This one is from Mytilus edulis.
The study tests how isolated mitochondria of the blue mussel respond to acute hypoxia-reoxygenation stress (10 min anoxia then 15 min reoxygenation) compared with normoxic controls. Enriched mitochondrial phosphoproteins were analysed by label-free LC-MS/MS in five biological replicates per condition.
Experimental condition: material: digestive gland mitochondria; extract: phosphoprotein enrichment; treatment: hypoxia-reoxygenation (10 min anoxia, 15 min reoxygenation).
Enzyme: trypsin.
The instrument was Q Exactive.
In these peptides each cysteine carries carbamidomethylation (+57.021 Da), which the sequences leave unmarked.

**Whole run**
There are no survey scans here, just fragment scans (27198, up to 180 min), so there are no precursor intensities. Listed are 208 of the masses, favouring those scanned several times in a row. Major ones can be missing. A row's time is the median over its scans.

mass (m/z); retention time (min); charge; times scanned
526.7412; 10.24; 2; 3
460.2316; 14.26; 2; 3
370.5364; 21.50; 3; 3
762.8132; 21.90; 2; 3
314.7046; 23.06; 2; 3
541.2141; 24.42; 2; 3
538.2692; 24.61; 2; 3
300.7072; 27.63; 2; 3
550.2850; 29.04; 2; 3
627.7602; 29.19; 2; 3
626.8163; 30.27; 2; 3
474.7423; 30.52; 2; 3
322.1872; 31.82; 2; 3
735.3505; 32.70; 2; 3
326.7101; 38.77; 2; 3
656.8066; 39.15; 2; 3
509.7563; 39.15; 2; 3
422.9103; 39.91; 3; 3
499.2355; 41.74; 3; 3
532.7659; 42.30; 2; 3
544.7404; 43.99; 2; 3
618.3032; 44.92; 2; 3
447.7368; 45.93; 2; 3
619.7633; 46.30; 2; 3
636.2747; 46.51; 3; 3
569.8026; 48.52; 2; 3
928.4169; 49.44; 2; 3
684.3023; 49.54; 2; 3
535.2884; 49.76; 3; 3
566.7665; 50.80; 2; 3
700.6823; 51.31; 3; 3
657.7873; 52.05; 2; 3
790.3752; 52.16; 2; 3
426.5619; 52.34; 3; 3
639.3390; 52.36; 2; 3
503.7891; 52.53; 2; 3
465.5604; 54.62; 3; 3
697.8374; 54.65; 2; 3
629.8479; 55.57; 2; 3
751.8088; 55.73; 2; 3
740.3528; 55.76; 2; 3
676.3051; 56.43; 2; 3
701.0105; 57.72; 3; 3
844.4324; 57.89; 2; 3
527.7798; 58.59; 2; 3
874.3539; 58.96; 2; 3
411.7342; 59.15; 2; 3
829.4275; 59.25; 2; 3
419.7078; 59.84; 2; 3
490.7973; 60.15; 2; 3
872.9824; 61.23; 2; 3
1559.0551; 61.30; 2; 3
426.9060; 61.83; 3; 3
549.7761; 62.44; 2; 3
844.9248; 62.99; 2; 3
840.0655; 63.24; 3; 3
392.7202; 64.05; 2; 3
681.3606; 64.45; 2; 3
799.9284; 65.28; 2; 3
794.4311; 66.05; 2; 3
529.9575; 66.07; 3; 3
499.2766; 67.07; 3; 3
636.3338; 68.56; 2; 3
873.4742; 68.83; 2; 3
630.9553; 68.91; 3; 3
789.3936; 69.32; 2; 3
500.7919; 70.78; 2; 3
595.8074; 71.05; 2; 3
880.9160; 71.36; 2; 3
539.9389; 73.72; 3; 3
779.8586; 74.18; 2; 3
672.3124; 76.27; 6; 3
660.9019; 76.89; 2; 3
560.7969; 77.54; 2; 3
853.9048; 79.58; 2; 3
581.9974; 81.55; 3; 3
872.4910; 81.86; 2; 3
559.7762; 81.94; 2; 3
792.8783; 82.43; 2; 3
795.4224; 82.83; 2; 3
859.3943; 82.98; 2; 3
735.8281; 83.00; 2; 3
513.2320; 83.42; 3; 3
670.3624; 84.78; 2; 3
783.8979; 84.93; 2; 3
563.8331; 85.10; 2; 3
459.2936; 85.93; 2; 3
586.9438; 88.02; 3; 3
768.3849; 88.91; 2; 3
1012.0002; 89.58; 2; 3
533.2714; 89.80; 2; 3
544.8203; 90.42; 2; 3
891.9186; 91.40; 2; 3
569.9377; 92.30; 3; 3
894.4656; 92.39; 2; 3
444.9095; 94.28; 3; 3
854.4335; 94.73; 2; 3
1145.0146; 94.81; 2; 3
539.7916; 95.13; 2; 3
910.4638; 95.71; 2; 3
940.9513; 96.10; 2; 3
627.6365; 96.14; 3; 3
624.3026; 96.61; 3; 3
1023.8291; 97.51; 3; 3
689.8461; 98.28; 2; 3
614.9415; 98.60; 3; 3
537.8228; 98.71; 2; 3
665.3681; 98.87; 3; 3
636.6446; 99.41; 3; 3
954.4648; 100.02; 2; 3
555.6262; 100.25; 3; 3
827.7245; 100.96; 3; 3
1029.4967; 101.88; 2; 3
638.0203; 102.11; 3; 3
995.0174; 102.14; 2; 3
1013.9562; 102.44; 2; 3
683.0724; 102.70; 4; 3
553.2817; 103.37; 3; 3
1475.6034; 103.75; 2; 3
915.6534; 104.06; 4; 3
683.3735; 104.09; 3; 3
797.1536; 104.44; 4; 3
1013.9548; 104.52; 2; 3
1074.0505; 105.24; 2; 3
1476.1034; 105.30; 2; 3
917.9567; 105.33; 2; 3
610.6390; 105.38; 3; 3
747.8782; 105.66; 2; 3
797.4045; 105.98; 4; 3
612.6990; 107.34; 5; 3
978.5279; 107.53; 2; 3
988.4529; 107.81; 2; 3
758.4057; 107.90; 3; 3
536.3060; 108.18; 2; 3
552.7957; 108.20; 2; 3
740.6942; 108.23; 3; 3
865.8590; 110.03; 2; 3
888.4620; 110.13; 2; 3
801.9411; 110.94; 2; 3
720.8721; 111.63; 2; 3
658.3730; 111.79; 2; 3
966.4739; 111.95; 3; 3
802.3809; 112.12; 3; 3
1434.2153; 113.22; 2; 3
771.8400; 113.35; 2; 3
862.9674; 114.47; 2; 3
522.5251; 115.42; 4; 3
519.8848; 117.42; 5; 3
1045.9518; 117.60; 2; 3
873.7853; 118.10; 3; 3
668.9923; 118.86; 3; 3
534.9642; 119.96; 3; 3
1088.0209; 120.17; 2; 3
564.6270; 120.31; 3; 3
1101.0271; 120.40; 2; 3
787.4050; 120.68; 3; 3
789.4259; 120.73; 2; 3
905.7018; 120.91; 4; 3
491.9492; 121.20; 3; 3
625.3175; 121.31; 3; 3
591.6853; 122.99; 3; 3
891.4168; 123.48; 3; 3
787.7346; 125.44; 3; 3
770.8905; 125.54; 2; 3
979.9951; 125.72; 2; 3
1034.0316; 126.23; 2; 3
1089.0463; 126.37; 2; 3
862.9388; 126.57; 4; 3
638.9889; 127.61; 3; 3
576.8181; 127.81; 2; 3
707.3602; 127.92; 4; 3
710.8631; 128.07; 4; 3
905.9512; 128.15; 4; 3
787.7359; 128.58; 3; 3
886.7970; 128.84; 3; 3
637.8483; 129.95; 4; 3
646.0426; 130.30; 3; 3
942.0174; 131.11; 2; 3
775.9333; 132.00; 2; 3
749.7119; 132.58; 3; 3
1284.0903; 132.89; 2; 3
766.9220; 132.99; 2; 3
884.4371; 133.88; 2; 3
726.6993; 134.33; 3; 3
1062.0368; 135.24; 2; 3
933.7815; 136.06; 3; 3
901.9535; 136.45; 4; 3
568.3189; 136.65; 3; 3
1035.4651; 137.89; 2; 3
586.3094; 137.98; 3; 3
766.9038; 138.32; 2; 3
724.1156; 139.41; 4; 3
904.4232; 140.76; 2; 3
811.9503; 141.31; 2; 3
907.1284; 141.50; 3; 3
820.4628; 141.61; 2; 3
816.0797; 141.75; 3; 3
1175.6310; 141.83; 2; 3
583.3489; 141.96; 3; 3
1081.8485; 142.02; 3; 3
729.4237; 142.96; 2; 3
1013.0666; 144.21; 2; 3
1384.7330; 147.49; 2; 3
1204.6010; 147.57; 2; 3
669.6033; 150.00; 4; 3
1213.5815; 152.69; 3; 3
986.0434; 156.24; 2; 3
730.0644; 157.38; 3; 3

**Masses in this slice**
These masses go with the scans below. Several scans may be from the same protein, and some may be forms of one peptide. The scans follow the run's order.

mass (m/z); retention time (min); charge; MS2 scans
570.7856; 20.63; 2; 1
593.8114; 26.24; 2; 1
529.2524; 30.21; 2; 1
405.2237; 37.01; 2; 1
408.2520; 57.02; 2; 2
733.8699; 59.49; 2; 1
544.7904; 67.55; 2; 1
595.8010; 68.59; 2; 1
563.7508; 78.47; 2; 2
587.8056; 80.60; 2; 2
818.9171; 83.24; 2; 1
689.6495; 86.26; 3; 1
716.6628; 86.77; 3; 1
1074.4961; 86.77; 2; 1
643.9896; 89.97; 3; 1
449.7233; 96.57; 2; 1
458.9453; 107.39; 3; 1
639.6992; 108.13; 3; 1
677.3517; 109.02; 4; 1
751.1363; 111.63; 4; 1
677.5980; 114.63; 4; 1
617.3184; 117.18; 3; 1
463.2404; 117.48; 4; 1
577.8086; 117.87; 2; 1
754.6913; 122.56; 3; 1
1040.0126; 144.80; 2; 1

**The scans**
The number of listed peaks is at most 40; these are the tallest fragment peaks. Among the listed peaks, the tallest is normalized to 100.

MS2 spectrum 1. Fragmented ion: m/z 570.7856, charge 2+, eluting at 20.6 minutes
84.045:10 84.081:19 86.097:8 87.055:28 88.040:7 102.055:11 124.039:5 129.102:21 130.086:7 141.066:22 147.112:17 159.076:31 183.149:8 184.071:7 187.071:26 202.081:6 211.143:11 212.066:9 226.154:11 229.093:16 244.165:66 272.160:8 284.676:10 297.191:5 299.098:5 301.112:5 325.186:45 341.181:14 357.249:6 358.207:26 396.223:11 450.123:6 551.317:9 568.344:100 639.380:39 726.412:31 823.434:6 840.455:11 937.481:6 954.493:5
Proposed sequence: GENNSAPLNPK - 0.99
Peak assignments:
84.045 10 immonium E-H2O
84.081 19 immonium K-NH3
86.097 8 immonium L/I
87.055 28 immonium N
88.040 7 ?
102.055 11 immonium E
124.039 5 ?
129.102 21 y1-H2O
130.086 7 y1-NH3
141.066 22 ?
147.112 17 y1
159.076 31 a2
183.149 8 int(PL-CO)
184.071 7 int(NS-H2O)
187.071 26 b2
202.081 6 int(NS)
211.143 11 int(PL)
212.066 9 ?
226.154 11 y2-H2O
229.093 16 int(NN)
244.165 66 y2
272.160 8 ?
284.676 10 y5++
297.191 5 ?
299.098 5 ?
301.112 5 b3
325.186 45 int(PLN)
341.181 14 y3-NH3
357.249 6 ?
358.207 26 y3
396.223 11 int(APLN)
450.123 6 ?
551.317 9 y5-NH3
568.344 100 y5
639.380 39 y6
726.412 31 y7
823.434 6 y8-NH3
840.455 11 y8
937.481 6 ?
954.493 5 y9

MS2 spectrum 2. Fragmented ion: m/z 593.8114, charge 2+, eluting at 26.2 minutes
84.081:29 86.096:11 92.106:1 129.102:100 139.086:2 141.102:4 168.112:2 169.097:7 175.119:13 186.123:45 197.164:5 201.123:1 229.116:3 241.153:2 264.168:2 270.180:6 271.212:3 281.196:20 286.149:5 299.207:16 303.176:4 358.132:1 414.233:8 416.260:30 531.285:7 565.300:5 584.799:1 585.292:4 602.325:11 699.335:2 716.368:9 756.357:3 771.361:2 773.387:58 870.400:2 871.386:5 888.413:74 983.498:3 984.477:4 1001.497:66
Proposed sequence: GKLDGNADLQR - 0.99
Peak assignments:
84.081 29 immonium K-NH3
86.096 11 immonium L/I
92.106 1 ?
129.102 100 ?
139.086 2 ?
141.102 4 ?
168.112 2 b2-H2O
169.097 7 b2-NH3
175.119 13 y1
186.123 45 b2
197.164 5 ?
201.123 1 int(LD-CO)
229.116 3 int(LD)
241.153 2 ?
264.168 2 ?
270.180 6 ?
271.212 3 a3
281.196 20 b3-H2O
286.149 5 y2-NH3
299.207 16 b3
303.176 4 y2
358.132 1 int(DGNA)
414.233 8 b4
416.260 30 y3
531.285 7 y4
565.300 5 y10++
584.799 1 prec-H2O++
585.292 4 b6
602.325 11 y5
699.335 2 y6-NH3
716.368 9 y6
756.357 3 y7-NH3
771.361 2 b8
773.387 58 y7
870.400 2 y8-H2O
871.386 5 y8-NH3
888.413 74 y8
983.498 3 ?
984.477 4 y9-NH3
1001.497 66 y9

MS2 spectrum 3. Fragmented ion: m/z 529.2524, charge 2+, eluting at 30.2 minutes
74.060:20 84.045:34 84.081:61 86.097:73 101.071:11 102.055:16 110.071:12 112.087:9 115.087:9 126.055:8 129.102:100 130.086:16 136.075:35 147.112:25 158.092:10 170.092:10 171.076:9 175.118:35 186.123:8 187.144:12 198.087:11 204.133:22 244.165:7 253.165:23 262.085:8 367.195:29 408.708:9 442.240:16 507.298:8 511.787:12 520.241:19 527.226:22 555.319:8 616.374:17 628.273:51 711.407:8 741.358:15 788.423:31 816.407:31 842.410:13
Proposed sequence: QSTLTCYGK - 0.99
Peak assignments:
74.060 20 immonium T
84.045 34 immonium Q-NH3
84.081 61 immonium K-NH3
86.097 73 immonium L/I
101.071 11 a1
102.055 16 ?
110.071 12 ?
112.087 9 ?
115.087 9 ?
126.055 8 ?
129.102 100 y1-H2O
130.086 16 y1-NH3
136.075 35 immonium Y
147.112 25 y1
158.092 10 ?
170.092 10 ?
171.076 9 ?
175.118 35 ?
186.123 8 y2-H2O
187.144 12 ?
198.087 11 b2-H2O
204.133 22 y2
244.165 7 ?
253.165 23 ?
262.085 8 ?
367.195 29 y3
408.708 9 ?
442.240 16 ?
507.298 8 ?
511.787 12 ?
520.241 19 prec-H2O++
527.226 22 y4
555.319 8 ?
616.374 17 ?
628.273 51 y5
711.407 8 ?
741.358 15 y6
788.423 31 ?
816.407 31 ?
842.410 13 y7

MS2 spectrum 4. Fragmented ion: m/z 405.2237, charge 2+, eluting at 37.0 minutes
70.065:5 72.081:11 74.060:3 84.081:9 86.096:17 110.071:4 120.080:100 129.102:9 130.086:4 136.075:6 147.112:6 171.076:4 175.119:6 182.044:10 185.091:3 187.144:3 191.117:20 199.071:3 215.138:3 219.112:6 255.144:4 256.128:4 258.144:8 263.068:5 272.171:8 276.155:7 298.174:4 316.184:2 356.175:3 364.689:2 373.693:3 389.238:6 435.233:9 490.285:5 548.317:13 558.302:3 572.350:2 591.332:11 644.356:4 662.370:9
Proposed sequence: FATTLEK - 0.99
Peak assignments:
70.065 5 ?
72.081 11 ?
74.060 3 immonium T
84.081 9 immonium K-NH3
86.096 17 immonium L/I
110.071 4 ?
120.080 100 immonium F
129.102 9 y1-H2O
130.086 4 y1-NH3
136.075 6 ?
147.112 6 y1
171.076 4 ?
175.119 6 ?
182.044 10 ?
185.091 3 ?
187.144 3 int(TL-CO)
191.117 20 a2
199.071 3 ?
215.138 3 int(TL)
219.112 6 b2
255.144 4 ?
256.128 4 ?
258.144 8 y2-H2O
263.068 5 ?
272.171 8 ?
276.155 7 y2
298.174 4 int(TTL-H2O)
316.184 2 int(TTL)
356.175 3 ?
364.689 2 ?
373.693 3 ?
389.238 6 y3
435.233 9 ?
490.285 5 y4
548.317 13 ?
558.302 3 ?
572.350 2 ?
591.332 11 y5
644.356 4 y6-H2O
662.370 9 y6

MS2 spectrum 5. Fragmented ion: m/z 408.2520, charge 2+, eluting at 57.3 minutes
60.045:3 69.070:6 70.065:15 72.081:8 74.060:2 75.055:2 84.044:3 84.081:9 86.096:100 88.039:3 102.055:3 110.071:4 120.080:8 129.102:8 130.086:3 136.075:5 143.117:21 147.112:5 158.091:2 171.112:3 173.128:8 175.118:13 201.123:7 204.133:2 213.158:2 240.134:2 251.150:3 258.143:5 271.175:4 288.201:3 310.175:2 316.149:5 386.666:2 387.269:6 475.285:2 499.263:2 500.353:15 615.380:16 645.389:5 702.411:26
Proposed sequence: ISDIVLR - 0.95
Peak assignments:
60.045 3 immonium S
69.070 6 ?
70.065 15 ?
72.081 8 immonium V
74.060 2 ?
75.055 2 ?
84.044 3 ?
84.081 9 ?
86.096 100 immonium L/I
88.039 3 immonium D
102.055 3 ?
110.071 4 ?
120.080 8 ?
129.102 8 ?
130.086 3 ?
136.075 5 ?
143.117 21 ?
147.112 5 ?
158.091 2 y1-NH3
171.112 3 ?
173.128 8 a2
175.118 13 y1
201.123 7 b2
204.133 2 ?
213.158 2 int(IV)
240.134 2 ?
251.150 3 ?
258.143 5 ?
271.175 4 y2-NH3
288.201 3 y2
310.175 2 ?
316.149 5 b3
386.666 2 ?
387.269 6 y3
475.285 2 ?
499.263 2 ?
500.353 15 y4
615.380 16 y5
645.389 5 ?
702.411 26 y6

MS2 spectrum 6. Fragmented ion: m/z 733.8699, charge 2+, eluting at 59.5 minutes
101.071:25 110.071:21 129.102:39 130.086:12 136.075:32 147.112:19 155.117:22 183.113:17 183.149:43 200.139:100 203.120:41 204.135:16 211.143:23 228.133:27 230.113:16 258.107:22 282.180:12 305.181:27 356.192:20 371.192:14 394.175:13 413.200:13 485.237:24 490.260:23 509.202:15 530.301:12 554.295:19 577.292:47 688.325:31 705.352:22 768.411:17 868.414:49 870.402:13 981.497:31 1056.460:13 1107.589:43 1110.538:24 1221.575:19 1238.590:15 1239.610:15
Proposed sequence: NIQELYQSGQTGK selected as M+1 - 0.90
Peak assignments:
101.071 25 immonium Q
110.071 21 ?
129.102 39 y1-H2O
130.086 12 y1-NH3
136.075 32 immonium Y
147.112 19 y1
155.117 22 ?
183.113 17 ?
183.149 43 ?
200.139 100 a2
203.120 41 ?
204.135 16 y2
211.143 23 ?
228.133 27 b2
230.113 16 int(QT)
258.107 22 int(QE)
282.180 12 ?
305.181 27 y3
356.192 20 b3
371.192 14 int(IQE)
394.175 13 ?
413.200 13 ?
485.237 24 b4
490.260 23 y5
509.202 15 ?
530.301 12 ?
554.295 19 ?
577.292 47 y6
688.325 31 y7-NH3
705.352 22 y7
768.411 17 ?
868.414 49 y8
870.402 13 ?
981.497 31 y9
1056.460 13 ?
1107.589 43 ?
1110.538 24 y10
1221.575 19 y11-NH3
1238.590 15 y11
1239.610 15 ?

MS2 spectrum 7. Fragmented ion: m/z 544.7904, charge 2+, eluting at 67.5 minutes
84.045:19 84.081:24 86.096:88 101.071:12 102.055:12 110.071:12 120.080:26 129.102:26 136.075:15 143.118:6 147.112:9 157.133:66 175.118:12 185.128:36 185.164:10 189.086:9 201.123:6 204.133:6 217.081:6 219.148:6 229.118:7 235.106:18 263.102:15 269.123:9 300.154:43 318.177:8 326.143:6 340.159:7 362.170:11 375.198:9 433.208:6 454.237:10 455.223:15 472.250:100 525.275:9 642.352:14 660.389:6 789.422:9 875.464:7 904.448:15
Proposed sequence: ALDFVAPGNGK - 0.99
Peak assignments:
84.045 19 ?
84.081 24 immonium K-NH3
86.096 88 immonium L/I
101.071 12 ?
102.055 12 ?
110.071 12 ?
120.080 26 immonium F
129.102 26 y1-H2O
136.075 15 ?
143.118 6 ?
147.112 9 y1
157.133 66 a2
175.118 12 ?
185.128 36 b2
185.164 10 ?
189.086 9 ?
201.123 6 int(LD-CO)
204.133 6 y2
217.081 6 ?
219.148 6 ?
229.118 7 int(LD)
235.106 18 int(DF-CO)
263.102 15 int(DF)
269.123 9 int(PGN)
300.154 43 b3
318.177 8 y3
326.143 6 int(PGNG)
340.159 7 int(APGN)
362.170 11 int(DFV)
375.198 9 y4
433.208 6 int(DFVA)
454.237 10 ?
455.223 15 y5-NH3
472.250 100 y5
525.275 9 ?
642.352 14 y7
660.389 6 ?
789.422 9 y8
875.464 7 ?
904.448 15 y9

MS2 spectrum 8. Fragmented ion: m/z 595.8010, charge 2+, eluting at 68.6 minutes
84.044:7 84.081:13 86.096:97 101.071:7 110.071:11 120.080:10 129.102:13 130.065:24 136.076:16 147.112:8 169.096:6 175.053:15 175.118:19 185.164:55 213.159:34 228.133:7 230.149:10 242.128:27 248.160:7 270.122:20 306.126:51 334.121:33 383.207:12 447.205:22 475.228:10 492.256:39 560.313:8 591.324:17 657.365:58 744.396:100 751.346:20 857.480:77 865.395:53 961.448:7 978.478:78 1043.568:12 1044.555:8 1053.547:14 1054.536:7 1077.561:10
Proposed sequence: M[Oxidation]WLSPNGTIR - 0.99
Peak assignments:
84.044 7 ?
84.081 13 ?
86.096 97 immonium L/I
101.071 7 ?
110.071 11 ?
120.080 10 ?
129.102 13 ?
130.065 24 ?
136.076 16 ?
147.112 8 ?
169.096 6 ?
175.053 15 ?
175.118 19 y1
185.164 55 ?
213.159 34 ?
228.133 7 ?
230.149 10 ?
242.128 27 ?
248.160 7 ?
270.122 20 b2-CH4SO
306.126 51 a2
334.121 33 b2
383.207 12 b3-CH4SO
447.205 22 b3
475.228 10 ?
492.256 39 ?
560.313 8 y5
591.324 17 ?
657.365 58 y6
744.396 100 y7
751.346 20 ?
857.480 77 y8
865.395 53 ?
961.448 7 ?
978.478 78 ?
1043.568 12 y9
1044.555 8 ?
1053.547 14 ?
1054.536 7 ?
1077.561 10 ?

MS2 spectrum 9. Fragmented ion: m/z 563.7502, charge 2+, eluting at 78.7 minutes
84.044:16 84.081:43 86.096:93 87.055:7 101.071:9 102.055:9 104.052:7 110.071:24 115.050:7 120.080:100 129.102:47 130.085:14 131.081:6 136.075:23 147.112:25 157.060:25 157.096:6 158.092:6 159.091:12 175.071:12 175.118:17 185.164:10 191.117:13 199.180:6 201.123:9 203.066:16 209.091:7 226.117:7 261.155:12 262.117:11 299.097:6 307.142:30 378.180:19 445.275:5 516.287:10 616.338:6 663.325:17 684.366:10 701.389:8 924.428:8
Proposed sequence: SDGGFVWACK - 0.99
Peak assignments:
84.044 16 ?
84.081 43 immonium K-NH3
86.096 93 ?
87.055 7 ?
101.071 9 ?
102.055 9 ?
104.052 7 ?
110.071 24 ?
115.050 7 ?
120.080 100 immonium F
129.102 47 y1-H2O
130.085 14 y1-NH3
131.081 6 ?
136.075 23 ?
147.112 25 y1
157.060 25 ?
157.096 6 ?
158.092 6 ?
159.091 12 immonium W
175.071 12 a2
175.118 17 ?
185.164 10 ?
191.117 13 ?
199.180 6 ?
201.123 9 ?
203.066 16 b2
209.091 7 ?
226.117 7 ?
261.155 12 ?
262.117 11 int(GGF)
299.097 6 b4-H2O
307.142 30 y2
378.180 19 y3
445.275 5 ?
516.287 10 ?
616.338 6 ?
663.325 17 y5
684.366 10 ?
701.389 8 ?
924.428 8 y8

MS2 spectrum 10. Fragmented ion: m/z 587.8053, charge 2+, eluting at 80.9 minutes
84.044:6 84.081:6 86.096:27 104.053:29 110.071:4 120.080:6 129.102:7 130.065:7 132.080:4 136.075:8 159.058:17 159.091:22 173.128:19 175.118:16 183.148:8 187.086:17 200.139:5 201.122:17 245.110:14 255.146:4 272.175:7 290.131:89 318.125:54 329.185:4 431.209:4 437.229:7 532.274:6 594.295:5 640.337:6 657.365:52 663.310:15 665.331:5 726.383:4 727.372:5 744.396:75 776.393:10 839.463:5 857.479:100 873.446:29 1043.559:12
Against scan 8, the neutral mass is about 15.99 Da lighter. Recurring here: scan 8's y1, y6, y7, y8 and y9. Moved by the same mass: that scan's b2 to 318.13, b3 to 431.21.
Proposed sequence: MWLSPNGTIR - 0.99
Peak assignments:
84.044 6 ?
84.081 6 ?
86.096 27 immonium L/I
104.053 29 immonium M
110.071 4 ?
120.080 6 ?
129.102 7 ?
130.065 7 ?
132.080 4 ?
136.075 8 ?
159.058 17 ?
159.091 22 immonium W
173.128 19 int(LS-CO)
175.118 16 y1
183.148 8 ?
187.086 17 ?
200.139 5 ?
201.122 17 int(LS)
245.110 14 ?
255.146 4 ?
272.175 7 ?
290.131 89 a2
318.125 54 b2
329.185 4 y6++
431.209 4 b3
437.229 7 ?
532.274 6 ?
594.295 5 ?
640.337 6 y6-NH3
657.365 52 y6
663.310 15 ?
665.331 5 ?
726.383 4 y7-H2O
727.372 5 y7-NH3
744.396 75 y7
776.393 10 ?
839.463 5 y8-H2O
857.479 100 y8
873.446 29 ?
1043.559 12 y9

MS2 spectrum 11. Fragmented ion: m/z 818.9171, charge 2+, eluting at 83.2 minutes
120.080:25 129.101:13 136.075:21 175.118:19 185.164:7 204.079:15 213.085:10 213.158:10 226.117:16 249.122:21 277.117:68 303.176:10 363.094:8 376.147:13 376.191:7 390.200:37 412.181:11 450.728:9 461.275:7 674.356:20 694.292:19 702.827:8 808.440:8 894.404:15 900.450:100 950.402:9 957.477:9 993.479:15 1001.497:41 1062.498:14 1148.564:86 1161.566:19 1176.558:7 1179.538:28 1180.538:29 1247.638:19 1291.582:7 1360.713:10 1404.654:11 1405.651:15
Proposed sequence: FELVFTPEGGKEQR - 0.99
Peak assignments:
120.080 25 immonium F
129.101 13 ?
136.075 21 ?
175.118 19 y1
185.164 7 int(LV-CO)
204.079 15 ?
213.085 10 ?
213.158 10 int(LV)
226.117 16 ?
249.122 21 a2
277.117 68 b2
303.176 10 y2
363.094 8 ?
376.147 13 ?
376.191 7 ?
390.200 37 b3
412.181 11 ?
450.728 9 y8++
461.275 7 int(LVFT)
674.356 20 y6
694.292 19 ?
702.827 8 ?
808.440 8 ?
894.404 15 ?
900.450 100 y8
950.402 9 ?
957.477 9 ?
993.479 15 ?
1001.497 41 y9
1062.498 14 ?
1148.564 86 y10
1161.566 19 ?
1176.558 7 ?
1179.538 28 ?
1180.538 29 ?
1247.638 19 y11
1291.582 7 ?
1360.713 10 y12
1404.654 11 ?
1405.651 15 ?

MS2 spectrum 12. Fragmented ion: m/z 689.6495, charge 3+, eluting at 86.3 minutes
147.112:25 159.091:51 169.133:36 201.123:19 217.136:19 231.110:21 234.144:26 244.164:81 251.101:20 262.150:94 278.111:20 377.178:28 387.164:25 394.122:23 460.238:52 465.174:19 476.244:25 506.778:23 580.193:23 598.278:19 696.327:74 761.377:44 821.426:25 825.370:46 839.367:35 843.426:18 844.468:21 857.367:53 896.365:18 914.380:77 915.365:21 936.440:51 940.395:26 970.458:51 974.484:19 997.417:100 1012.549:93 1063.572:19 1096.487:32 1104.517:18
Proposed sequence: no peptide assigned

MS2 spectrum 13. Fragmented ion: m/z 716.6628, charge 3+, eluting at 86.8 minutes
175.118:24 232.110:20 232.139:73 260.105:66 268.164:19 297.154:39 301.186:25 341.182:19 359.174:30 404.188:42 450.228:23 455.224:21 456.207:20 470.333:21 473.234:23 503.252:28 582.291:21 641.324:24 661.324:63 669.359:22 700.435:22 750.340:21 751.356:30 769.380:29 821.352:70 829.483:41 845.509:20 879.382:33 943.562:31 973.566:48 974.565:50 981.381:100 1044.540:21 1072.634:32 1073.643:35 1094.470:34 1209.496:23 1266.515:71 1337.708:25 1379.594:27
Proposed sequence: QSGISPAQIGDICCGTVGDGR - 0.99
Peak assignments:
175.118 24 y1
232.110 20 ?
232.139 73 y2
260.105 66 ?
268.164 19 ?
297.154 39 int(PAQ)
301.186 25 ?
341.182 19 ?
359.174 30 ?
404.188 42 y4
450.228 23 ?
455.224 21 b5-H2O
456.207 20 b5-NH3
470.333 21 ?
473.234 23 b5
503.252 28 y5
582.291 21 ?
641.324 24 b7
661.324 63 y7
669.359 22 ?
700.435 22 ?
750.340 21 ?
751.356 30 ?
769.380 29 b8
821.352 70 y8
829.483 41 ?
845.509 20 ?
879.382 33 ?
943.562 31 ?
973.566 48 ?
974.565 50 ?
981.381 100 y9
1044.540 21 ?
1072.634 32 ?
1073.643 35 ?
1094.470 34 y10
1209.496 23 y11
1266.515 71 y12
1337.708 25 ?
1379.594 27 y13

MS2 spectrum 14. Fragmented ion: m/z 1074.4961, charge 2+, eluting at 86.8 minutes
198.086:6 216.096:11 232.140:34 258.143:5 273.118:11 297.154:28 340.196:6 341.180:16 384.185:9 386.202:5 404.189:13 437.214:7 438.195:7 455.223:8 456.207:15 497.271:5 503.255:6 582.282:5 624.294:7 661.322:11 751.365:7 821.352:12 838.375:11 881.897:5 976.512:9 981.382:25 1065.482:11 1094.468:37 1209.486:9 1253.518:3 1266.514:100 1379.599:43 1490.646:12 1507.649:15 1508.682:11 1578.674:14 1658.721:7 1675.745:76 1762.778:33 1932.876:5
Same neutral mass as scan 13, at another charge and at about the same time. The peaks in common include that scan's y5, y7, y8, y9, y10, y11, y12 and y13.
Proposed sequence: QSGISPAQIGDICCGTVGDGR - 0.99
Peak assignments:
198.086 6 b2-H2O
216.096 11 b2
232.140 34 y2
258.143 5 int(SGI)
273.118 11 b3
297.154 28 int(PAQ)
340.196 6 ?
341.180 16 ?
384.185 9 int(SPAQ)
386.202 5 b4
404.189 13 y4
437.214 7 ?
438.195 7 ?
455.223 8 b5-H2O
456.207 15 b5-NH3
497.271 5 ?
503.255 6 y5
582.282 5 int(PAQIGD)
624.294 7 b7-NH3
661.322 11 y7
751.365 7 b8-H2O
821.352 12 y8
838.375 11 y16++
881.897 5 y17++
976.512 9 ?
981.382 25 y9
1065.482 11 prec-H2O++
1094.468 37 y10
1209.486 9 y11
1253.518 3 ?
1266.514 100 y12
1379.599 43 y13
1490.646 12 ?
1507.649 15 y14
1508.682 11 ?
1578.674 14 ?
1658.721 7 y16-NH3
1675.745 76 y16
1762.778 33 y17
1932.876 5 y19

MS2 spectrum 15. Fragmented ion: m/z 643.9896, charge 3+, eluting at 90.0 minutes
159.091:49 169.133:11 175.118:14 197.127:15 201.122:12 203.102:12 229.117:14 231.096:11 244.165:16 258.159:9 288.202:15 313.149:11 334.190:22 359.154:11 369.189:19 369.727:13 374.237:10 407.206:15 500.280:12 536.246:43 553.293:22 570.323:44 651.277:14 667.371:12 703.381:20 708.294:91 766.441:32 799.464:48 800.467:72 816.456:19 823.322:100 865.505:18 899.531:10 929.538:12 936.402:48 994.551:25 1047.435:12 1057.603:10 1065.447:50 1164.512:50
Proposed sequence: IKVDNPVVELDGDEMTR - 0.99
Peak assignments:
159.091 49 ?
169.133 11 int(PV-CO)
175.118 14 y1
197.127 15 int(PV)
201.122 12 int(VE-CO)
203.102 12 ?
229.117 14 int(VE)
231.096 11 ?
244.165 16 ?
258.159 9 y2-H2O
288.202 15 ?
313.149 11 ?
334.190 22 b6++
359.154 11 ?
369.189 19 ?
369.727 13 ?
374.237 10 ?
407.206 15 y3
500.280 12 ?
536.246 43 y4
553.293 22 b5-NH3
570.323 44 b5
651.277 14 y5
667.371 12 b6
703.381 20 ?
708.294 91 y6
766.441 32 b7
799.464 48 ?
800.467 72 ?
816.456 19 ?
823.322 100 y7
865.505 18 b8
899.531 10 ?
929.538 12 ?
936.402 48 y8
994.551 25 b9
1047.435 12 y9-H2O
1057.603 10 ?
1065.447 50 y9
1164.512 50 y10
Apparently also in the isolation window: TEQLISQMLPK (2+), giving b2 at 231.10 | y2 at 244.17 | b3 at 359.15 | y6 at 703.38 | y7 at 816.46 | y8 at 929.54 | y9 at 1057.60

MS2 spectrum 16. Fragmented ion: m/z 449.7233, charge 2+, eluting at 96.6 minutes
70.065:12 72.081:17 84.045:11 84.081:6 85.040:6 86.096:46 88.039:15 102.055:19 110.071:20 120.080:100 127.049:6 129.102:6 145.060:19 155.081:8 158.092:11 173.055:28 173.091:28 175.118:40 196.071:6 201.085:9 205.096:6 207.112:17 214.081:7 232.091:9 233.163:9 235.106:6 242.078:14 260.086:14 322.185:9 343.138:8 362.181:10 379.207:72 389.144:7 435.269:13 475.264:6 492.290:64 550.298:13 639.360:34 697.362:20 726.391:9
Proposed sequence: DGSFLGFR - 0.99
Peak assignments:
70.065 12 ?
72.081 17 ?
84.045 11 ?
84.081 6 ?
85.040 6 ?
86.096 46 immonium L/I
88.039 15 a1
102.055 19 ?
110.071 20 ?
120.080 100 immonium F
127.049 6 ?
129.102 6 ?
145.060 19 a2
155.081 8 ?
158.092 11 y1-NH3
173.055 28 b2
173.091 28 ?
175.118 40 y1
196.071 6 ?
201.085 9 ?
205.096 6 int(GF)
207.112 17 int(SF-CO)
214.081 7 ?
232.091 9 a3
233.163 9 ?
235.106 6 int(SF)
242.078 14 b3-H2O
260.086 14 b3
322.185 9 y2
343.138 8 ?
362.181 10 y3-NH3
379.207 72 y3
389.144 7 b4-H2O
435.269 13 ?
475.264 6 y4-NH3
492.290 64 y4
550.298 13 ?
639.360 34 y5
697.362 20 ?
726.391 9 y6

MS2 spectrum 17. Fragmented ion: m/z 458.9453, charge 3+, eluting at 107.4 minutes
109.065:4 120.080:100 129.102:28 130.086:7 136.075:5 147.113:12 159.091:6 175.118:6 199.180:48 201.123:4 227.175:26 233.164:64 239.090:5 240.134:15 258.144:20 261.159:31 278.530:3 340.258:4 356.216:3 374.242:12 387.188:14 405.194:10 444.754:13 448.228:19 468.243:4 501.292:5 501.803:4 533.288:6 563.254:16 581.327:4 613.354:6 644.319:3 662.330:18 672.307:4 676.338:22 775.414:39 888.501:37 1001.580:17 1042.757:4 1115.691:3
Proposed sequence: LFLLLLEKEEK - 0.99
Peak assignments:
109.065 4 ?
120.080 100 immonium F
129.102 28 y1-H2O
130.086 7 y1-NH3
136.075 5 ?
147.113 12 y1
159.091 6 ?
175.118 6 ?
199.180 48 int(LL-CO)
201.123 4 ?
227.175 26 int(LL)
233.164 64 a2
239.090 5 ?
240.134 15 ?
258.144 20 y2-H2O
261.159 31 b2
278.530 3 ?
340.258 4 int(LLL)
356.216 3 int(LLE)
374.242 12 b3
387.188 14 y3-H2O
405.194 10 y3
444.754 13 y7++
448.228 19 ?
468.243 4 ?
501.292 5 y8++
501.803 4 ?
533.288 6 y4
563.254 16 ?
581.327 4 ?
613.354 6 ?
644.319 3 y5-H2O
662.330 18 y5
672.307 4 ?
676.338 22 ?
775.414 39 y6
888.501 37 y7
1001.580 17 y8
1042.757 4 ?
1115.691 3 ?

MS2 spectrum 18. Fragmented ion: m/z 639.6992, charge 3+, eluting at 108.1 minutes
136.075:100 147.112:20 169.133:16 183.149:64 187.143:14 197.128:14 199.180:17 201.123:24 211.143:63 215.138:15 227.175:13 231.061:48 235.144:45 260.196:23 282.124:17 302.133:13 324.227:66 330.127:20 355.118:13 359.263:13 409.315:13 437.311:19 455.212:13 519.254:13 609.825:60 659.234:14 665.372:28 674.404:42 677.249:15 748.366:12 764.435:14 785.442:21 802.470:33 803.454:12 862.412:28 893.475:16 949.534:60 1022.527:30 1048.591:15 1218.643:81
Proposed sequence: YVPILIPVEEVGHNPLK - 0.90
Peak assignments:
136.075 100 immonium Y
147.112 20 y1
169.133 16 ?
183.149 64 ?
187.143 14 ?
197.128 14 ?
199.180 17 ?
201.123 24 ?
211.143 63 ?
215.138 15 ?
227.175 13 ?
231.061 48 ?
235.144 45 a2
260.196 23 y2
282.124 17 ?
302.133 13 ?
324.227 66 int(PIL)
330.127 20 ?
355.118 13 ?
359.263 13 ?
409.315 13 ?
437.311 19 int(PILI)
455.212 13 int(PVEE)
519.254 13 ?
609.825 60 y11++
659.234 14 ?
665.372 28 y6
674.404 42 ?
677.249 15 ?
748.366 12 ?
764.435 14 y7
785.442 21 ?
802.470 33 ?
803.454 12 ?
862.412 28 ?
893.475 16 y8
949.534 60 ?
1022.527 30 y9
1048.591 15 ?
1218.643 81 y11

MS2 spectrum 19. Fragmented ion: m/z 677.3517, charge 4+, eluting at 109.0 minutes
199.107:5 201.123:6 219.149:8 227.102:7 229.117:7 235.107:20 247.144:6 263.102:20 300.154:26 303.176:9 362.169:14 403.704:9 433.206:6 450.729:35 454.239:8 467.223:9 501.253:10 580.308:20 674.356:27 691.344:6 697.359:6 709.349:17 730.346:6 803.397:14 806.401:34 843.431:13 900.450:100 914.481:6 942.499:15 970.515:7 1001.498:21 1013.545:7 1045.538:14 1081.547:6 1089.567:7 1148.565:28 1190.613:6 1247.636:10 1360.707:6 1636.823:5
Against scan 11, the neutral mass is about 1069.56 Da heavier. Shared peaks include scan 11's y2, y6, y8, y8++, y9, y10, y11 and y12.
Proposed sequence: ALDFVAPGNGKFELVFTPEGGKEQR - 0.99
Peak assignments:
199.107 5 int(TP)
201.123 6 int(LD-CO)
219.149 8 int(FV-CO)
227.102 7 int(PE)
229.117 7 int(LD)
235.107 20 int(DF-CO)
247.144 6 int(FV)
263.102 20 int(DF)
300.154 26 b3
303.176 9 y2
362.169 14 int(DFV)
403.704 9 ?
433.206 6 int(DFVA)
450.729 35 y8++
454.239 8 y12+++
467.223 9 ?
501.253 10 y9++
580.308 20 ?
674.356 27 y6
691.344 6 ?
697.359 6 y19+++
709.349 17 ?
730.346 6 ?
803.397 14 y7
806.401 34 ?
843.431 13 ?
900.450 100 y8
914.481 6 ?
942.499 15 ?
970.515 7 ?
1001.498 21 y9
1013.545 7 ?
1045.538 14 b20++
1081.547 6 ?
1089.567 7 ?
1148.565 28 y10
1190.613 6 ?
1247.636 10 y11
1360.707 6 y12
1636.823 5 y14

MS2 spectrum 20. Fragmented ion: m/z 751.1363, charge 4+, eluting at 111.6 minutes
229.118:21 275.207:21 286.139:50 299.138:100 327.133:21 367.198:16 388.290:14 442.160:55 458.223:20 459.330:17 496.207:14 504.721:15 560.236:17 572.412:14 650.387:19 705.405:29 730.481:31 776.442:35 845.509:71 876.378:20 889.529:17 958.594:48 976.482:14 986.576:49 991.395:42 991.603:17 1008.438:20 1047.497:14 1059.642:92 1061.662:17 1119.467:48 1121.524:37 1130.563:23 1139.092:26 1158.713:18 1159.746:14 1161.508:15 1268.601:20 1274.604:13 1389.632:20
Proposed sequence: YYDLGLPYRDQTDDQVTIDSALAIKK - 0.90
Peak assignments:
229.118 21 int(DL)
275.207 21 y2
286.139 50 int(DLG)
299.138 100 a2
327.133 21 b2
367.198 16 ?
388.290 14 y3
442.160 55 b3
458.223 20 ?
459.330 17 y4
496.207 14 ?
504.721 15 ?
560.236 17 ?
572.412 14 y5
650.387 19 ?
705.405 29 ?
730.481 31 y7
776.442 35 ?
845.509 71 y8
876.378 20 ?
889.529 17 ?
958.594 48 y9
976.482 14 ?
986.576 49 ?
991.395 42 ?
991.603 17 ?
1008.438 20 ?
1047.497 14 ?
1059.642 92 y10
1061.662 17 ?
1119.467 48 ?
1121.524 37 ?
1130.563 23 ?
1139.092 26 y20++
1158.713 18 y11
1159.746 14 ?
1161.508 15 ?
1268.601 20 ?
1274.604 13 ?
1389.632 20 ?

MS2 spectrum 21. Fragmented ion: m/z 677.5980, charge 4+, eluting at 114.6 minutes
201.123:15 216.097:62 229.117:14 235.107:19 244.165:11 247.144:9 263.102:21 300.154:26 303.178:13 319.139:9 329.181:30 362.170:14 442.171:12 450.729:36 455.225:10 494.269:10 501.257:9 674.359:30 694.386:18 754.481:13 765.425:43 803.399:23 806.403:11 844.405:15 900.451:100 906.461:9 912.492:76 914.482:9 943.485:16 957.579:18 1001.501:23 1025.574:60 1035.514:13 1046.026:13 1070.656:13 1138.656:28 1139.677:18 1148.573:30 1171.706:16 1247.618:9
Against scan 19, this peptide measures about 0.99 Da heavier. Recurring here: that scan's y2, y6, y7, y8, y8++, y9, y9++ and y10. Shifted by that mass, divided by the ion's charge: scan 19's b20++ to 1046.03.
Proposed sequence: ALDFVAPGN[Deamidated]GKFELVFTPEGGKEQR - 0.75 or other - 0.25
Peak assignments:
201.123 15 ?
216.097 62 ?
229.117 14 ?
235.107 19 ?
244.165 11 ?
247.144 9 ?
263.102 21 ?
300.154 26 b3
303.178 13 y2
319.139 9 ?
329.181 30 ?
362.170 14 int(DFV)
442.171 12 ?
450.729 36 y8++
455.225 10 int(PGN[Deamidated]GK)
494.269 10 ?
501.257 9 y9++
674.359 30 y6
694.386 18 ?
754.481 13 ?
765.425 43 ?
803.399 23 y7
806.403 11 ?
844.405 15 ?
900.451 100 y8
906.461 9 ?
912.492 76 ?
914.482 9 ?
943.485 16 ?
957.579 18 ?
1001.501 23 y9
1025.574 60 ?
1035.514 13 ?
1046.026 13 b20++
1070.656 13 ?
1138.656 28 ?
1139.677 18 ?
1148.573 30 y10
1171.706 16 ?
1247.618 9 ?

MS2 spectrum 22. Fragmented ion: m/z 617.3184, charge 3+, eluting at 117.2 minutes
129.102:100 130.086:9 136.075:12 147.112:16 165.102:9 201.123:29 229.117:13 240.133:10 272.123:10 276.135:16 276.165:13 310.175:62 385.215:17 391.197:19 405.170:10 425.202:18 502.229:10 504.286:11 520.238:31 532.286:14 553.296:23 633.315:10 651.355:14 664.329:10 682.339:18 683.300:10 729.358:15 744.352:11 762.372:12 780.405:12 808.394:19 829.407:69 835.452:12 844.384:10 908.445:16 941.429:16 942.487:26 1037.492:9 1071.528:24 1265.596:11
Proposed sequence: FKDIFQEIFEKDYK - 0.99
Peak assignments:
129.102 100 y1-H2O
130.086 9 y1-NH3
136.075 12 immonium Y
147.112 16 y1
165.102 9 ?
201.123 29 int(DI-CO)
229.117 13 int(DI)
240.133 10 ?
272.123 10 ?
276.135 16 int(FQ)
276.165 13 ?
310.175 62 y2
385.215 17 ?
391.197 19 b3
405.170 10 ?
425.202 18 y3
502.229 10 ?
504.286 11 ?
520.238 31 int(FEKD)
532.286 14 ?
553.296 23 y4
633.315 10 ?
651.355 14 ?
664.329 10 y5-H2O
682.339 18 y5
683.300 10 ?
729.358 15 ?
744.352 11 ?
762.372 12 ?
780.405 12 ?
808.394 19 ?
829.407 69 y6
835.452 12 ?
844.384 10 ?
908.445 16 b7
941.429 16 ?
942.487 26 y7
1037.492 9 ?
1071.528 24 y8
1265.596 11 ?

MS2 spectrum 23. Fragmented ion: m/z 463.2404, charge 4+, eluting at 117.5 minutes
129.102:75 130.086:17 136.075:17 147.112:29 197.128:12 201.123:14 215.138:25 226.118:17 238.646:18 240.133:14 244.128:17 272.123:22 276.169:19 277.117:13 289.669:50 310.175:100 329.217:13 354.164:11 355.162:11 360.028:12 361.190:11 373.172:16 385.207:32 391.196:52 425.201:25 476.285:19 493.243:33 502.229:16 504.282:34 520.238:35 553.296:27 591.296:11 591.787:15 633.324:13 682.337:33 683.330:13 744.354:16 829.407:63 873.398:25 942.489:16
Same neutral mass as scan 22, in a different charge state and at about the same time. Shared peaks include scan 22's b3, y1, y2, y3, y4, y5, y6 and y7.
Proposed sequence: FKDIFQEIFEKDYK - 0.99
Peak assignments:
129.102 75 y1-H2O
130.086 17 y1-NH3
136.075 17 immonium Y
147.112 29 y1
197.128 12 ?
201.123 14 ?
215.138 25 ?
226.118 17 ?
238.646 18 ?
240.133 14 ?
244.128 17 b4-NH3++
272.123 22 ?
276.169 19 b2
277.117 13 int(FE)
289.669 50 ?
310.175 100 y2
329.217 13 ?
354.164 11 ?
355.162 11 int(EKD-H2O)
360.028 12 ?
361.190 11 ?
373.172 16 int(EKD)
385.207 32 ?
391.196 52 b3
425.201 25 y3
476.285 19 a4
493.243 33 ?
502.229 16 ?
504.282 34 b4
520.238 35 int(FEKD)
553.296 27 y4
591.296 11 y9-H2O++
591.787 15 y9-NH3++
633.324 13 ?
682.337 33 y5
683.330 13 ?
744.354 16 ?
829.407 63 y6
873.398 25 ?
942.489 16 y7

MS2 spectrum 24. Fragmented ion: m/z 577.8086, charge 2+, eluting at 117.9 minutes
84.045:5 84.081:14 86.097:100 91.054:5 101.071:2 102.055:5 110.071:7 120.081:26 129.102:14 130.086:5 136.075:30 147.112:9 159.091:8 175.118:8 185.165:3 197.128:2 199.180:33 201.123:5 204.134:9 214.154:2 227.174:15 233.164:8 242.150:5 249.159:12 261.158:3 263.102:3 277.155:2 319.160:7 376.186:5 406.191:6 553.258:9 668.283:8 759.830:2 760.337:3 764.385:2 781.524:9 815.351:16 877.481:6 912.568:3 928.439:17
Proposed sequence: IIIFDFSDGK - 0.99
Peak assignments:
84.045 5 ?
84.081 14 immonium K-NH3
86.097 100 immonium L/I
91.054 5 ?
101.071 2 ?
102.055 5 ?
110.071 7 ?
120.081 26 immonium F
129.102 14 y1-H2O
130.086 5 y1-NH3
136.075 30 ?
147.112 9 y1
159.091 8 ?
175.118 8 ?
185.165 3 ?
197.128 2 ?
199.180 33 a2
201.123 5 ?
204.134 9 y2
214.154 2 ?
227.174 15 b2
233.164 8 int(IF-CO)
242.150 5 ?
249.159 12 ?
261.158 3 int(IF)
263.102 3 int(FD)
277.155 2 ?
319.160 7 y3
376.186 5 int(IFD)
406.191 6 y4
553.258 9 y5
668.283 8 y6
759.830 2 ?
760.337 3 ?
764.385 2 ?
781.524 9 ?
815.351 16 y7
877.481 6 ?
912.568 3 ?
928.439 17 y8

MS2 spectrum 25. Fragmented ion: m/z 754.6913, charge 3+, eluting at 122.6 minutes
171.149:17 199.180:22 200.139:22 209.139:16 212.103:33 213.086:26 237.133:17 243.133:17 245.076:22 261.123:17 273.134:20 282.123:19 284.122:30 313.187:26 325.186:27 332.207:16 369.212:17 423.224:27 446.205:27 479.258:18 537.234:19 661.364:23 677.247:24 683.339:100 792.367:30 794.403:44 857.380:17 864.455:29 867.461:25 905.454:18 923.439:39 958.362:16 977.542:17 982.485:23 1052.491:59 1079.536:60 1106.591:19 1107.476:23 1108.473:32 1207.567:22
Proposed sequence: HVLESIDEEMPDALPYFEK - 0.99
Peak assignments:
171.149 17 ?
199.180 22 ?
200.139 22 ?
209.139 16 a2
212.103 33 ?
213.086 26 int(PD)
237.133 17 b2
243.133 17 int(LE)
245.076 22 int(DE)
261.123 17 int(PY)
273.134 20 ?
282.123 19 ?
284.122 30 int(PDA)
313.187 26 ?
325.186 27 ?
332.207 16 b3-H2O
369.212 17 ?
423.224 27 y3
446.205 27 ?
479.258 18 b4
537.234 19 int(PYFE)
661.364 23 b6-H2O
677.247 24 ?
683.339 100 y5
792.367 30 ?
794.403 44 b7
857.380 17 ?
864.455 29 ?
867.461 25 y7
905.454 18 ?
923.439 39 b8
958.362 16 ?
977.542 17 ?
982.485 23 y8
1052.491 59 b9
1079.536 60 y9
1106.591 19 ?
1107.476 23 ?
1108.473 32 ?
1207.567 22 ?

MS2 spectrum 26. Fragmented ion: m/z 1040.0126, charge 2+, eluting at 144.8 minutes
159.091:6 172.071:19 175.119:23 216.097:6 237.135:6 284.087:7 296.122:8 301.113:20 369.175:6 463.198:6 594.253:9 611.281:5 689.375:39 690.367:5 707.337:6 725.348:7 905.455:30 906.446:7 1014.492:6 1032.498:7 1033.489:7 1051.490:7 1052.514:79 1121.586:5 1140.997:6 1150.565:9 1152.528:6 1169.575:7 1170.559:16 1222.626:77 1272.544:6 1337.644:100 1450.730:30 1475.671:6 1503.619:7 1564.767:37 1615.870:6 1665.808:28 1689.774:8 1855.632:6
Proposed sequence: GNELTNIDGIFTDMNGLVR - 0.99
Peak assignments:
159.091 6 ?
172.071 19 b2
175.119 23 y1
216.097 6 int(TN)
237.135 6 ?
284.087 7 b3-NH3
296.122 8 ?
301.113 20 b3
369.175 6 ?
463.198 6 ?
594.253 9 ?
611.281 5 b6-H2O
689.375 39 y6
690.367 5 ?
707.337 6 ?
725.348 7 b7-NH3
905.455 30 y8
906.446 7 ?
1014.492 6 ?
1032.498 7 ?
1033.489 7 ?
1051.490 7 ?
1052.514 79 y9
1121.586 5 ?
1140.997 6 ?
1150.565 9 ?
1152.528 6 ?
1169.575 7 ?
1170.559 16 ?
1222.626 77 y11
1272.544 6 ?
1337.644 100 y12
1450.730 30 y13
1475.671 6 ?
1503.619 7 ?
1564.767 37 y14
1615.870 6 ?
1665.808 28 y15
1689.774 8 ?
1855.632 6 ?

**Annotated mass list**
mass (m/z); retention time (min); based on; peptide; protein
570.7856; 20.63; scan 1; GENNSAPLNPK; ACAA1 (A0A8S3Q8A2)
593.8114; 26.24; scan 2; GKLDGNADLQR; Isocitrate dehydrogenase [NADP] (A0A8S3VHW6)
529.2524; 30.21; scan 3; QSTLTCYGK; DDB1 (A0A8S3SVY9)
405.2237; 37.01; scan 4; FATTLEK; Isocitrate dehydrogenase [NADP] (A0A8S3VHW6)
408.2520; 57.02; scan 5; ISDIVLR; Uncharacterized protein (A0A8S3V091)
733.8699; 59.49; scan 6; NIQELYQSGQTGK selected as M+1; -
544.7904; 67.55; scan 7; ALDFVAPGNGK; Isocitrate dehydrogenase [NADP] (A0A8S3VHW6)
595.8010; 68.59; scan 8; M[Oxidation]WLSPNGTIR; Isocitrate dehydrogenase [NADP] (A0A8S3VHW6)
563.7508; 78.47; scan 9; SDGGFVWACK; Isocitrate dehydrogenase [NADP] (A0A8S3VHW6)
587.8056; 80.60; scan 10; MWLSPNGTIR; Isocitrate dehydrogenase [NADP] (A0A8S3VHW6)
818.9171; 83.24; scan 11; FELVFTPEGGKEQR; Isocitrate dehydrogenase [NADP] (A0A8S3VHW6)
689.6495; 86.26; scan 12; unlabelled; -
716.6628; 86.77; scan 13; QSGISPAQIGDICCGTVGDGR; ACAA1 (A0A8S3Q8A2)
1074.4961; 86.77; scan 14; QSGISPAQIGDICCGTVGDGR; ACAA1 (A0A8S3Q8A2)
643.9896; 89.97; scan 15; IKVDNPVVELDGDEMTR; Isocitrate dehydrogenase [NADP] (A0A8S3VHW6)
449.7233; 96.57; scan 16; DGSFLGFR; non-specific serine/threonine protein kinase (A0A8S3S4F5)
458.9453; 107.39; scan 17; LFLLLLEKEEK; DDB1 (A0A8S3SVY9)
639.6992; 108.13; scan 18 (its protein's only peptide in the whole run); YVPILIPVEEVGHNPLK; ERCC1 (A0A8S3S1E6) (rests on one peptide)
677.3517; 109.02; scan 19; ALDFVAPGNGKFELVFTPEGGKEQR; Isocitrate dehydrogenase [NADP] (A0A8S3VHW6)
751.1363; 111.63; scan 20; YYDLGLPYRDQTDDQVTIDSALAIKK; Isocitrate dehydrogenase [NADP] (A0A8S3VHW6)
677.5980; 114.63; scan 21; ALDFVAPGN[Deamidated]GKFELVFTPEGGKEQR (uncertain); Isocitrate dehydrogenase [NADP] (A0A8S3VHW6), if the peptide is right
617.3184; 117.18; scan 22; FKDIFQEIFEKDYK; Isocitrate dehydrogenase [NADP] (A0A8S3VHW6)
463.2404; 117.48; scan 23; FKDIFQEIFEKDYK; Isocitrate dehydrogenase [NADP] (A0A8S3VHW6)
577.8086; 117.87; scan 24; IIIFDFSDGK; DDB1 (A0A8S3SVY9)
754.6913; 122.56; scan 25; HVLESIDEEMPDALPYFEK; non-specific serine/threonine protein kinase (A0A8S3S4F5)
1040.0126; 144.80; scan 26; GNELTNIDGIFTDMNGLVR; Uncharacterized protein (A0A8S3V091)

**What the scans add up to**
- Scans 1, 13 and 14: 2 peptides of ACAA1 (MEDL_8492, A0A8S3Q8A2). These scans cover residues 74-94 and 156-166 of its 422 residues.
- Scans 2, 4, 7, 8, 9, 10, 11, 15, 19, 20, 22 and 23: 10 peptides of Isocitrate dehydrogenase [NADP] (MEDL_67662, A0A8S3VHW6). These scans cover residues 42-58, 79-104, 129-138, 179-203, 260-273, 298-307 and 381-398 of its 448 residues. Scan 21 may belong here too.
- Scans 3, 17 and 24: 3 peptides of DDB1 (MEDL_36948, A0A8S3SVY9). These scans cover residues 261-269, 286-296 and 890-899 of its 1182 residues.
- Scans 5 and 26: 2 peptides of Uncharacterized protein (MEDL_62856, A0A8S3V091). These scans cover residues 126-151 of its 313 residues.
- Scans 16 and 25: 2 peptides of non-specific serine/threonine protein kinase (MEDL_25752, A0A8S3S4F5). These scans cover residues 20-27 and 427-445 of its 472 residues.